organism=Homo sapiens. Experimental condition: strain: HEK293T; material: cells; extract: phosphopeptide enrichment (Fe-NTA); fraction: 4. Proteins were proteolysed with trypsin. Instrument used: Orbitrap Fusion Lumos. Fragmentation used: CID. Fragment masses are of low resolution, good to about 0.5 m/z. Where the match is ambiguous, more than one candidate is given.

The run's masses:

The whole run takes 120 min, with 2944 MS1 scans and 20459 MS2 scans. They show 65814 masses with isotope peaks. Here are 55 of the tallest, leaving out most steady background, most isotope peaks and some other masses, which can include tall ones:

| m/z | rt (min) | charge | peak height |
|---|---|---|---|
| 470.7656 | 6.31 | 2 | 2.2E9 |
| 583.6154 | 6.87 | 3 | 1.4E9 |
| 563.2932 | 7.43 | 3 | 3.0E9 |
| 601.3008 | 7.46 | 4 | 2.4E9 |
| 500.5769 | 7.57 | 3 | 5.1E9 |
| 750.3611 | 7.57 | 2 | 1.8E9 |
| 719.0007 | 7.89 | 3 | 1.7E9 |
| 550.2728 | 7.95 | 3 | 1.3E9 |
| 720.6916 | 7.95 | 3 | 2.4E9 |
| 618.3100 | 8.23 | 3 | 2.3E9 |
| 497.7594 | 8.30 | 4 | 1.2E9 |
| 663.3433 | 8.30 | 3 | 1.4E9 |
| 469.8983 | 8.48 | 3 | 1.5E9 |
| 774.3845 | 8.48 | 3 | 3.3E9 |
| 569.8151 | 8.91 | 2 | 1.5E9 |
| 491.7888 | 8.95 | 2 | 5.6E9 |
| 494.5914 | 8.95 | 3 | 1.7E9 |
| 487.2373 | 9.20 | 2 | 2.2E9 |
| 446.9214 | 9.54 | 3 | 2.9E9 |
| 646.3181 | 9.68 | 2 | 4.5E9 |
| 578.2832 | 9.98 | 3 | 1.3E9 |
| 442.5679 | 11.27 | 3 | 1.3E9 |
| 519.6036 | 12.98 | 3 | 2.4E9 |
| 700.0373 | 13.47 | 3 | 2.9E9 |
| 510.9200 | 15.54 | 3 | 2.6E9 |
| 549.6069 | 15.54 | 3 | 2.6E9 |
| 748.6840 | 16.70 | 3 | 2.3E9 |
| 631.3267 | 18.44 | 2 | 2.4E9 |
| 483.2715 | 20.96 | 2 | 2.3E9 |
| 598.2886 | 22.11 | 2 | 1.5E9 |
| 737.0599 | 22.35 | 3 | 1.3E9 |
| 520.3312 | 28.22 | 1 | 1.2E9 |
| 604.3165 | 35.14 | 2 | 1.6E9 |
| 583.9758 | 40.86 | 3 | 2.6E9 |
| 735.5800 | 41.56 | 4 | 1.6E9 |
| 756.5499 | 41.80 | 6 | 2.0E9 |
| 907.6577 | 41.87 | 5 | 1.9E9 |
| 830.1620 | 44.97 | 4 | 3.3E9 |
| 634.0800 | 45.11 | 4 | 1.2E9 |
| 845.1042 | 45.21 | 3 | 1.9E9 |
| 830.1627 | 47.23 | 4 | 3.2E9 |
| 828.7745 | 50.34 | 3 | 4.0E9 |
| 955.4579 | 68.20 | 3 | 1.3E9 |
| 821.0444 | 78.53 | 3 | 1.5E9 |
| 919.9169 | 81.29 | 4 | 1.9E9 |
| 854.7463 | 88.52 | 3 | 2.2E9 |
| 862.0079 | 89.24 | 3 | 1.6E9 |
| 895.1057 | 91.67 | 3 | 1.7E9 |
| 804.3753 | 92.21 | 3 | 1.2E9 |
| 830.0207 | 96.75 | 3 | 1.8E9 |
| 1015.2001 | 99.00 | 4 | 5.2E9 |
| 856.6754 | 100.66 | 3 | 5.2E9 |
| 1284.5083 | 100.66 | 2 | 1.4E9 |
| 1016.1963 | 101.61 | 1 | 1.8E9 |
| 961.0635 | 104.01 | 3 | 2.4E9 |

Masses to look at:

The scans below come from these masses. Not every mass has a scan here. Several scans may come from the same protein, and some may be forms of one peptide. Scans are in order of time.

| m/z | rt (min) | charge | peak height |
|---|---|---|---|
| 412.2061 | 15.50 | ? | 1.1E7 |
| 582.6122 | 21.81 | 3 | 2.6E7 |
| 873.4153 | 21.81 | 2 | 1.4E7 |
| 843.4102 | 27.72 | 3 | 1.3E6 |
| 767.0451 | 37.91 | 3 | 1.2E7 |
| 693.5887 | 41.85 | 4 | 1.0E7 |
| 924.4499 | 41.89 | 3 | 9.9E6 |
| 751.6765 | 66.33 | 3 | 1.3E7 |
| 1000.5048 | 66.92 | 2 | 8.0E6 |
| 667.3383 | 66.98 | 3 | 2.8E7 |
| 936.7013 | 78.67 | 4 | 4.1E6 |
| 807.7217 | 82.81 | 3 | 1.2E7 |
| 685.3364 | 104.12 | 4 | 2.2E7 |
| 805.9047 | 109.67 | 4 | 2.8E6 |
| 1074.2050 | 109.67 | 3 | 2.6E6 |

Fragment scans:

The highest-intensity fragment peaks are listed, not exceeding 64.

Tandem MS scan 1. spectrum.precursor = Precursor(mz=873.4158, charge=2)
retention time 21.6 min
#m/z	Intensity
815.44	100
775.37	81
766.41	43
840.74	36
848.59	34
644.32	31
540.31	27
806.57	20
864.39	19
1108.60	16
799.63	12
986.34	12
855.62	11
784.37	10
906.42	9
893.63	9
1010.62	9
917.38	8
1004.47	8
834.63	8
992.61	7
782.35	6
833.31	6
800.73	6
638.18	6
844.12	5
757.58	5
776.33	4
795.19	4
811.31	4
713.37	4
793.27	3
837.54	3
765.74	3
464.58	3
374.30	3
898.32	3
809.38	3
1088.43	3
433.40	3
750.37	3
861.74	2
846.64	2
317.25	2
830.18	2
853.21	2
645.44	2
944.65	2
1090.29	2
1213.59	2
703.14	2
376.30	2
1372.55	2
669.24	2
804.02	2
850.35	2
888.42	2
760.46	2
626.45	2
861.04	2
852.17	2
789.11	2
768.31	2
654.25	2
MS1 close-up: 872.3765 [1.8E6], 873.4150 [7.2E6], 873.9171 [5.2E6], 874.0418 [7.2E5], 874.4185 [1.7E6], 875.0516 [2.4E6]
Call: (tmt)-SGPS(ph)PLSS(ph)PNGK(tmt) (0.99)
Fragment ions: b1 (317.25); b2 (374.30); y1 (376.30); y2 (433.40); b4-H3PO4 (540.31); y4 (644.32); y4 iso1 (645.44); y5-H3PO4 (713.37); b6-H3PO4 (750.37); y5-H2O (793.27); y5 (811.31); b7-H3PO4 (837.54); b6 (848.59); p-H2O 2+ (864.39); y6 (898.32); b7-H2O (917.38); b8-H3PO4 (1004.47); y8-H3PO4 (1010.62); y8 (1108.60)

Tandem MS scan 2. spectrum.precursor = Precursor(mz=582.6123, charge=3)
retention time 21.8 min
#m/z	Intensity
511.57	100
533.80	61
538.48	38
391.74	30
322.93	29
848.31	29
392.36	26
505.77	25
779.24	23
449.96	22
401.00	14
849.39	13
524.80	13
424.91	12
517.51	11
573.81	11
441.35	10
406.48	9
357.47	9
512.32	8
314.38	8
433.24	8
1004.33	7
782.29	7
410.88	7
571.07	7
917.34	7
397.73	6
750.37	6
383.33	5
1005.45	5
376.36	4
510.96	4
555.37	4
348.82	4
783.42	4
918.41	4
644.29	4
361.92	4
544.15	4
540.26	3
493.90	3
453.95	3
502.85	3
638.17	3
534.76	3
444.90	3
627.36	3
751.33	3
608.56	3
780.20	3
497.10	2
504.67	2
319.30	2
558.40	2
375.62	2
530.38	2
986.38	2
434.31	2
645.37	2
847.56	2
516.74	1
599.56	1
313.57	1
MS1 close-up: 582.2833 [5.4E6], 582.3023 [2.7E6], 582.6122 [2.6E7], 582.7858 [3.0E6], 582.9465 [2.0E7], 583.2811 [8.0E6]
Same neutral mass as scan 1, in a different charge state and at about the same time. The peaks in common include scan 1's b6, y1, y2 and y4.
Call: (tmt)-SGPS(ph)PLSS(ph)PNGK(tmt) (0.70) or (tmt)-S(ph)GPSPLSS(ph)PNGK(tmt) (0.25)
Too few site-determining ions to place the modification firmly.
Fragment ions for the first candidate: y4 2+ (322.93); y5-H3PO4 2+ (357.47); y1 (376.36); y6-H3PO4 2+ (401.00); y5 2+ (406.48); b6 2+ (424.91); y2 (433.24); y2 iso1 (434.31); y6 2+ (449.96); b8-H3PO4 2+ (502.85); y8-H3PO4 2+ (505.77); b4-H3PO4 (540.26); y4 (644.29); y4 iso1 (645.37); b6-H3PO4 (750.37); b6-H3PO4 iso1 (751.33); b6 (848.31); b6 iso1 (849.39)

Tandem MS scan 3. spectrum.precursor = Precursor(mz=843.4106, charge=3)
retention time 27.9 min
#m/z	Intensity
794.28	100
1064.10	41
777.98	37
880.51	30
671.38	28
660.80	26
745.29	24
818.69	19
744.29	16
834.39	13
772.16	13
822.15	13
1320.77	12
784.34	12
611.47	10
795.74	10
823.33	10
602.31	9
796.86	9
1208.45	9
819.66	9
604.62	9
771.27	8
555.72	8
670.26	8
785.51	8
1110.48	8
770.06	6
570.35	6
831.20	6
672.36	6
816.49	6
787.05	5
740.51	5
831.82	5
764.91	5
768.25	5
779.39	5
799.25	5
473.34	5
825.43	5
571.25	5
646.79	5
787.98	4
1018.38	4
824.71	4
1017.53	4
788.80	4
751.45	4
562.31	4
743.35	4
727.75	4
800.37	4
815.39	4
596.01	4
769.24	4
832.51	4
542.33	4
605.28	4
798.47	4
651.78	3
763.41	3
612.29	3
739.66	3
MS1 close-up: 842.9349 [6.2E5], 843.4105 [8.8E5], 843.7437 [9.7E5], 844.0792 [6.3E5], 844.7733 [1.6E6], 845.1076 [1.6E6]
Call: (tmt)-RSSQPS(ph)PTAVPASDS(ph)PPTK(tmt) (0.70) or (tmt)-RSSQPSPT(ph)AVPASDS(ph)PPTK(tmt) (0.20)
Too few site-determining ions to place the modification firmly.
Fragment ions for the first candidate: b2 (473.34); b3-H2O (542.33); y9-H3PO4 2+ (555.72); b9-H3PO4 2+ (562.31); b9-H2O 2+ (602.31); y9 2+ (604.62); b9 2+ (611.47); b10 2+ or b11-H3PO4 2+ (660.80); y4 (671.38); y4 iso1 (672.36); b12 2+ (745.29); b15-H3PO4 2+ (880.51); y9-H3PO4 (1110.48); y9 (1208.45); b10 (1320.77)

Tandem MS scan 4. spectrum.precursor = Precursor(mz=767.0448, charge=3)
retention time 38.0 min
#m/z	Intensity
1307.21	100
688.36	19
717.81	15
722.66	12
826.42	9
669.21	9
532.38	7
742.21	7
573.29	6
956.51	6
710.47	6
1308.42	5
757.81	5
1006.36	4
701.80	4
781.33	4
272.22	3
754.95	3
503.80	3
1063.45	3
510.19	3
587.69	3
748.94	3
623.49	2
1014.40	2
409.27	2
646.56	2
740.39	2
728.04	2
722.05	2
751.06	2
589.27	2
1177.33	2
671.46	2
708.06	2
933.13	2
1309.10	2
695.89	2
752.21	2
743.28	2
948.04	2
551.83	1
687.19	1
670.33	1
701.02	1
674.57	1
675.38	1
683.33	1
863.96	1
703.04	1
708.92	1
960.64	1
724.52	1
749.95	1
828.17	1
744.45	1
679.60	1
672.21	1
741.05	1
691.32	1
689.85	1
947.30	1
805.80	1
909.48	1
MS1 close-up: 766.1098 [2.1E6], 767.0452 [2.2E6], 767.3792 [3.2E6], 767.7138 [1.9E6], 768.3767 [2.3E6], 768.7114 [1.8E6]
Call: (tmt)-ETLPSS(ph)PSQGPQASITHPR (0.95)
Fragment ions: y2 (272.22); y3 (409.27); y9 2+ (503.80); y4 (510.19); y10 2+ (532.38); b3 (573.29); y5 (623.49); y13 2+ (688.36); y6 (710.47); y14-H3PO4 2+ (722.66); y7 (781.33); b6-H3PO4 (826.42); y9 (1006.36); y10 (1063.45)

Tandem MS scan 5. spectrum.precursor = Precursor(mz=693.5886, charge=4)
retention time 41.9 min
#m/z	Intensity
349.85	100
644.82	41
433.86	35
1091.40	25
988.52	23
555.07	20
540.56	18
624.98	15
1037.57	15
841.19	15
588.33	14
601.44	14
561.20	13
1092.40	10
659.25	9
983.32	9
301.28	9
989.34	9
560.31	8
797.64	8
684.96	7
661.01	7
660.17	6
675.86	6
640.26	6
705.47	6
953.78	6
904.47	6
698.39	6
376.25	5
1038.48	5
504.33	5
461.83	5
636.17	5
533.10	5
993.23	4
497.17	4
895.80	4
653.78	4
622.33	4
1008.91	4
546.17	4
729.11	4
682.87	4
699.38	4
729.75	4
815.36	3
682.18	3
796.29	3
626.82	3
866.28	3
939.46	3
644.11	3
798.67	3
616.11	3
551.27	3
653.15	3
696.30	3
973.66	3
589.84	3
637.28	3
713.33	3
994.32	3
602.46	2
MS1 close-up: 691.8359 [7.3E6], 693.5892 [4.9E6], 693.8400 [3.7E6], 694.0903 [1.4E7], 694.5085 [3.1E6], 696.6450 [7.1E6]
Call: (tmt)-ESAAPAS(ph)PAPS(ph)PAPSPTPAPPQK(tmt) (0.95)
Fragment ions: y3 2+ (301.28); y4 2+ (349.85); y1 (376.25); y6 2+ (433.86); y2 (504.33); a4 (560.31); b4 (588.33); y3 (601.44); y3 iso1 (602.46); y10 2+ (624.98); y4 (698.39); b13-H3PO4 2+ (713.33); y14 2+ (841.19); b17-H3PO4 2+ (904.47); b19-H3PO4 2+ (988.52); b19 2+ (1037.57); b9 (1091.40)

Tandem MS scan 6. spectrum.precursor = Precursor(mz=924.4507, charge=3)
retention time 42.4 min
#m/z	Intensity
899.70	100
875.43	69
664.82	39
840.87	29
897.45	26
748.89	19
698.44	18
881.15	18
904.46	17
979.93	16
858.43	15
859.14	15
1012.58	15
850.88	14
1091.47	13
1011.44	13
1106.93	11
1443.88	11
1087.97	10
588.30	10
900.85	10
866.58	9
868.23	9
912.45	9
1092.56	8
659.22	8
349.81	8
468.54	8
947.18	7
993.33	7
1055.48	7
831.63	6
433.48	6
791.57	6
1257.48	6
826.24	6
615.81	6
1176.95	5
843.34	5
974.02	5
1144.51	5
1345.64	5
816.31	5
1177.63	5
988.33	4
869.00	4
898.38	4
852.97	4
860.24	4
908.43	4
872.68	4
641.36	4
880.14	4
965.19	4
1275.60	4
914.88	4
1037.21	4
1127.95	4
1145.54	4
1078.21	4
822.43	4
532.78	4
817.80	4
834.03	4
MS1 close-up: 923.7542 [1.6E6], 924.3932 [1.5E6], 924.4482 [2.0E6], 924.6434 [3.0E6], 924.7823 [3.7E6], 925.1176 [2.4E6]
Call: (tmt)-ESAAPASPAPS(ph)PAPS(ph)PTPAPPQK(tmt) (0.40) or (tmt)-ESAAPASPAPS(ph)PAPSPT(ph)PAPPQK(tmt) (0.25) or (tmt)-ESAAPAS(ph)PAPSPAPS(ph)PTPAPPQK(tmt) (0.10) or (tmt)-ESAAPAS(ph)PAPSPAPSPT(ph)PAPPQK(tmt) (0.10)
Too few site-determining ions to place the modification firmly.
Fragment ions for the first candidate: y4 2+ (349.81); y8 2+ (532.78); b4 (588.30); y10-H3PO4 2+ (615.81); y10 2+ (664.82); y4 (698.44); y12 2+ (748.89); b7 (843.34); y6 (866.58); y14 2+ (881.15); b17-H3PO4 2+ (904.46); a8 (912.45); y16 2+ (965.19); b9 (1011.44); y20 2+ (1127.95); b11-H3PO4 (1177.63); b11 (1275.60); b13-H3PO4 (1345.64)

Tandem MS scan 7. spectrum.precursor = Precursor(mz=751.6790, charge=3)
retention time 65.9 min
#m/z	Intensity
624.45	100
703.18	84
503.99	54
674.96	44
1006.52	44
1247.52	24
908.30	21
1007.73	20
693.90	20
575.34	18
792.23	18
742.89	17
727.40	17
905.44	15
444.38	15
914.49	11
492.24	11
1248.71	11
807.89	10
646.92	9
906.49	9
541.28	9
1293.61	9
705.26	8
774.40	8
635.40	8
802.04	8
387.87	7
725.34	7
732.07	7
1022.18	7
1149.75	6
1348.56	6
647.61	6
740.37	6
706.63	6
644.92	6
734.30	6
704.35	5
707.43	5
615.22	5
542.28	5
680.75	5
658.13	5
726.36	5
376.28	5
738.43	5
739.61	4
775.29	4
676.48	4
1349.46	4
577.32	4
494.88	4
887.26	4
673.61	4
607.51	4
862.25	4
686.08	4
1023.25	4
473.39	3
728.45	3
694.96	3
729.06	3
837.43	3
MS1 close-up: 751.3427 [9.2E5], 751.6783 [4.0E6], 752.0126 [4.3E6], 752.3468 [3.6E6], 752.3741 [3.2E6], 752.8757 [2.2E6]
Call: (tmt)-AYLQSITPQGYS(ph)DSEER (0.55) or (tmt)-AYLQSITPQGYSDS(ph)EER (0.40)
Too few site-determining ions to place the modification firmly.
Fragment ions for the first candidate: b7 2+ (503.99); y10-H3PO4 2+ or y9 2+ (575.34); b3 (577.32); y10 2+ (624.45); b10 2+ (644.92); y11 2+ (674.96); b4 (705.26); b5-H2O (774.40); b5-H2O iso1 (775.29); b5 (792.23); y6 (802.04); b6 (905.44); b6 iso1 (906.49); b7 (1006.52); y8 (1022.18); y8 iso1 (1023.25); y10 (1247.52); y10 iso1 (1248.71); y11 (1348.56); y11 iso1 (1349.46)

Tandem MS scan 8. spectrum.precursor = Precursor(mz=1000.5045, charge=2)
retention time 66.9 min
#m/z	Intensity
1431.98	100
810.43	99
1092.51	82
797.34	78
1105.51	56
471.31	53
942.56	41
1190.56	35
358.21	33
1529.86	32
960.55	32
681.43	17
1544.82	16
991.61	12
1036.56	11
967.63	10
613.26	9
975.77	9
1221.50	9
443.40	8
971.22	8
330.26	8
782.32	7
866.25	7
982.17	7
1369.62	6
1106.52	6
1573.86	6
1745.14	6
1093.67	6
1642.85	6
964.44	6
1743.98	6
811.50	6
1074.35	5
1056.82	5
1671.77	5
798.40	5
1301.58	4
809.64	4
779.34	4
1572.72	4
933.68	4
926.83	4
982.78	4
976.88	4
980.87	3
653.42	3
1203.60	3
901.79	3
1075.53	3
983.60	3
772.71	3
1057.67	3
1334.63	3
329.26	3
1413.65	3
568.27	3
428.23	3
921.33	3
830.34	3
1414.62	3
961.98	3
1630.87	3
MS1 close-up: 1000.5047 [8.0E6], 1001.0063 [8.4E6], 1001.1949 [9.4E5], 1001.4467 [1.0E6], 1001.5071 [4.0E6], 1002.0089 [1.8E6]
Call: (tmt)-QLPLEPES(ph)PSGQVGPR (0.98)
Fragment ions: y3 (329.26); a1 (330.26); b1 (358.21); y4 (428.23); a2 (443.40); b2 (471.31); b3 (568.27); y6 (613.26); a4 (653.42); b4 (681.43); y8-H2O (779.34); y8 (797.34); y8 iso1 (798.40); b5 (810.43); b5 iso1 (811.50); y9 (964.44); p-H2O 2+ (991.61); b7 (1036.56); y11-H3PO4 (1092.51); y11-H3PO4 iso1 (1093.67); b8-H3PO4 (1105.51); b8-H3PO4 iso1 (1106.52); y11 (1190.56); b8 (1203.60); y12-H3PO4 (1221.50); y12-H2O (1301.58); y13-H3PO4 (1334.63); b10-H2O (1369.62); y14 (1529.86); y15-H3PO4 (1544.82); b12 (1572.72); b13-H3PO4 (1573.86); b14-H3PO4 (1630.87); y15 (1642.85); b13 (1671.77)

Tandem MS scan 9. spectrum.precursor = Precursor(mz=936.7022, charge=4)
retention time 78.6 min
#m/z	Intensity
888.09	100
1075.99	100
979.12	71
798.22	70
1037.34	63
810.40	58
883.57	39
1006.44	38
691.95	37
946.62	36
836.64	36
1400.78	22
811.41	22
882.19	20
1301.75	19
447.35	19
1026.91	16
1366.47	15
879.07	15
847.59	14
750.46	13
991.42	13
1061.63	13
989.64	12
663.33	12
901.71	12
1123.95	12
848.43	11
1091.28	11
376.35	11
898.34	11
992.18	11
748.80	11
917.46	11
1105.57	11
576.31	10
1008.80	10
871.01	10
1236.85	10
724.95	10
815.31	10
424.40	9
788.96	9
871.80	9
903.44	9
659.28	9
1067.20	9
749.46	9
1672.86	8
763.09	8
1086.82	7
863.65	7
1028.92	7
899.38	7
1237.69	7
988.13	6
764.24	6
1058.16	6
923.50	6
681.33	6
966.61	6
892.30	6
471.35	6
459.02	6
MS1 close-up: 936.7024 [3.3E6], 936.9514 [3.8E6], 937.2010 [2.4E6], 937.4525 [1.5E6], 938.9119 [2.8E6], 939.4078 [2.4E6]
Relative to scan 8, this peptide measures about 1743.79 Da heavier. Recurring here: scan 8's b2, b4 and b5.
Call: (tmt)-QLPLEPES(ph)PSGQVGPRPAPPQEES(ph)PSSEAK(tmt) (0.80) or (tmt)-QLPLEPESPS(ph)GQVGPRPAPPQEES(ph)PSSEAK(tmt) (0.15)
Too few site-determining ions to place the modification firmly.
Fragment ions for the first candidate: y1 (376.35); y6 2+ (424.40); y2 (447.35); y7-H3PO4 2+ (459.02); b2 (471.35); y3 (576.31); y4 (663.33); b4 (681.33); y17 3+ (691.95); y18 3+ (724.95); y5 (750.46); y12 2+ (798.22); b5 (810.40); b5 iso1 (811.41); b13 2+ (836.64); y6 (847.59); y14 2+ (882.19); y24 3+ (946.62); y25 3+ (979.12); y17-H3PO4 2+ (988.13); b16 2+ or b17-H3PO4 2+ (991.42); y16 2+ (1008.80); y17 2+ (1037.34); b18 2+ (1075.99); y18 2+ (1086.82); b8-H3PO4 (1105.57); b21 2+ (1236.85); y10 (1400.78)

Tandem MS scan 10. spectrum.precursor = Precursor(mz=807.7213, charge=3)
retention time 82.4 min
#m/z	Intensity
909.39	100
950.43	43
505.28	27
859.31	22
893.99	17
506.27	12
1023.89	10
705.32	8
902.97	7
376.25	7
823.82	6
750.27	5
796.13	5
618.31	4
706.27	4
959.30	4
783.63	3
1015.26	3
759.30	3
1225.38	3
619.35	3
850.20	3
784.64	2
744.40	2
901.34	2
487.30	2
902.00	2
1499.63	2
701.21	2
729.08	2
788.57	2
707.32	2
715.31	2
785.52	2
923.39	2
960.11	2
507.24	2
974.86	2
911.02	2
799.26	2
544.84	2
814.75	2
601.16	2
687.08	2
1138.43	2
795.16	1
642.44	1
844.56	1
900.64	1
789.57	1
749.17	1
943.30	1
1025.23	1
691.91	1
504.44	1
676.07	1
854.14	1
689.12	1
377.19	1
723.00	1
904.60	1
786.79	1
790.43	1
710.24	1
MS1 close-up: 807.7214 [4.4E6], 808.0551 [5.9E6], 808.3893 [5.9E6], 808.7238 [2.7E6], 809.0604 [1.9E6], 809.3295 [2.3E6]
Call: (tmt)-ANSGGVDLDS(ph)SGEFASIEK(tmt) (0.60) or (tmt)-ANSGGVDLDSS(ph)GEFASIEK(tmt) (0.30) or (tmt)-ANS(ph)GGVDLDSSGEFASIEK(tmt) (0.10)
Too few site-determining ions to place the modification firmly.
Fragment ions for the first candidate: y1 (376.25); y1 iso1 (377.19); y2-H2O (487.30); y2 (505.28); y2 iso1 (506.27); y3 (618.31); b13-H3PO4 2+ (701.21); y4 (705.32); y4 iso1 (706.27); b13 2+ (750.27); y5-NH3 (759.30); b15 2+ (859.31); b17 2+ (959.30); b18 2+ (1023.89); b10 (1225.38)

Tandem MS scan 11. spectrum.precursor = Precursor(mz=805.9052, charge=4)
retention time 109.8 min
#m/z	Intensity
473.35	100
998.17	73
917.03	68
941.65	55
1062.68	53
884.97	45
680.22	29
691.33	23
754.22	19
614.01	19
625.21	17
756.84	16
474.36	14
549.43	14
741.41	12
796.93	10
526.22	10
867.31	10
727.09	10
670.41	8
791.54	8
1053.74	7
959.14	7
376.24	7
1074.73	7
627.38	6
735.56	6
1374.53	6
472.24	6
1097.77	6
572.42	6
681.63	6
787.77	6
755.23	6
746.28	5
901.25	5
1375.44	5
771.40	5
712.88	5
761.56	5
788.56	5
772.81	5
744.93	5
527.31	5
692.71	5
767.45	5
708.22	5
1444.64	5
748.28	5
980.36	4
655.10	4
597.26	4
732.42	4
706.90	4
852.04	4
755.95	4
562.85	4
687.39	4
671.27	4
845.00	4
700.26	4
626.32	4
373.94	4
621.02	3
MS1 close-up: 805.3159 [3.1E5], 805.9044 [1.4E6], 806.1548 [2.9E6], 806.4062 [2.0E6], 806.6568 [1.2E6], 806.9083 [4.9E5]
Call: (tmt)-SS(ph)PVPEM(ox)LEESQELLEPVVDDVPK(tmt) (0.85) or (tmt)-S(ph)SPVPEM(ox)LEESQELLEPVVDDVPK(tmt) (0.10)
Too few site-determining ions to place the modification firmly.
Fragment ions for the first candidate: y1 (376.24); y2 (473.35); y2 iso1 (474.36); y8 2+ (549.43); y3 (572.42); y9 2+ (614.01); y4-NH3 or y10 2+ (670.41); b4 (680.22); y4 (687.39); y11 2+ (727.09); b12-H3PO4 2+ (771.40); y12 2+ (791.54); b13 2+ (884.97); b14 2+ (941.65); b15 2+ (998.17); b16 2+ (1062.68); y8 (1097.77)

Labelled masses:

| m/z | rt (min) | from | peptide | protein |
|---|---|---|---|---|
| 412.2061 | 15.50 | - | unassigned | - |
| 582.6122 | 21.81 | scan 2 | (tmt)-SGPS(ph)PLSS(ph)PNGK(tmt) (site uncertain) | ANKRD17 |
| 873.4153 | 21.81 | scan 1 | (tmt)-SGPS(ph)PLSS(ph)PNGK(tmt) | ANKRD17 |
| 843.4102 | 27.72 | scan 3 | (tmt)-RSSQPS(ph)PTAVPASDS(ph)PPTK(tmt) (site uncertain) | MAP7D1 |
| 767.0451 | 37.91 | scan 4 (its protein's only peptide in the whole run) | (tmt)-ETLPSS(ph)PSQGPQASITHPR | DACH1 (rests on one peptide) |
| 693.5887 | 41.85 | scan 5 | (tmt)-ESAAPAS(ph)PAPS(ph)PAPSPTPAPPQK(tmt) | MAP7D1 |
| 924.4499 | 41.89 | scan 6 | (tmt)-ESAAPASPAPS(ph)PAPS(ph)PTPAPPQK(tmt) (site uncertain) | MAP7D1 |
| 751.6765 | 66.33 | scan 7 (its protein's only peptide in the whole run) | (tmt)-AYLQSITPQGYS(ph)DSEER (site uncertain) | ZEB2 (rests on one peptide) |
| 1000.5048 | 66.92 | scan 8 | (tmt)-QLPLEPES(ph)PSGQVGPR | MAP7D1 |
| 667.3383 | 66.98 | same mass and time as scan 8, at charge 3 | (tmt)-QLPLEPES(ph)PSGQVGPR | MAP7D1 |
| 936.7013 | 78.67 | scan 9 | (tmt)-QLPLEPES(ph)PSGQVGPRPAPPQEES(ph)PSSEAK(tmt) (site uncertain) | MAP7D1 |
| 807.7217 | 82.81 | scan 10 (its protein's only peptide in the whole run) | (tmt)-ANSGGVDLDS(ph)SGEFASIEK(tmt) (site uncertain) | RREB1 (rests on one peptide) |
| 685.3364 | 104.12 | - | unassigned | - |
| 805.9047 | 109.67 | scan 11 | (tmt)-SS(ph)PVPEM(ox)LEESQELLEPVVDDVPK(tmt) (site uncertain) | DENND4C |
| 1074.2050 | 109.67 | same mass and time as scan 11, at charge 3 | (tmt)-SS(ph)PVPEM(ox)LEESQELLEPVVDDVPK(tmt) (site uncertain) | DENND4C |

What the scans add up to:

- Scans 3, 5, 6, 8 and 9: 4 peptides of MAP7 domain-containing protein 1 (MAP7D1, Q3KQU3). These scans cover residues 63-92, 111-129 and 538-560 of its 841 residues.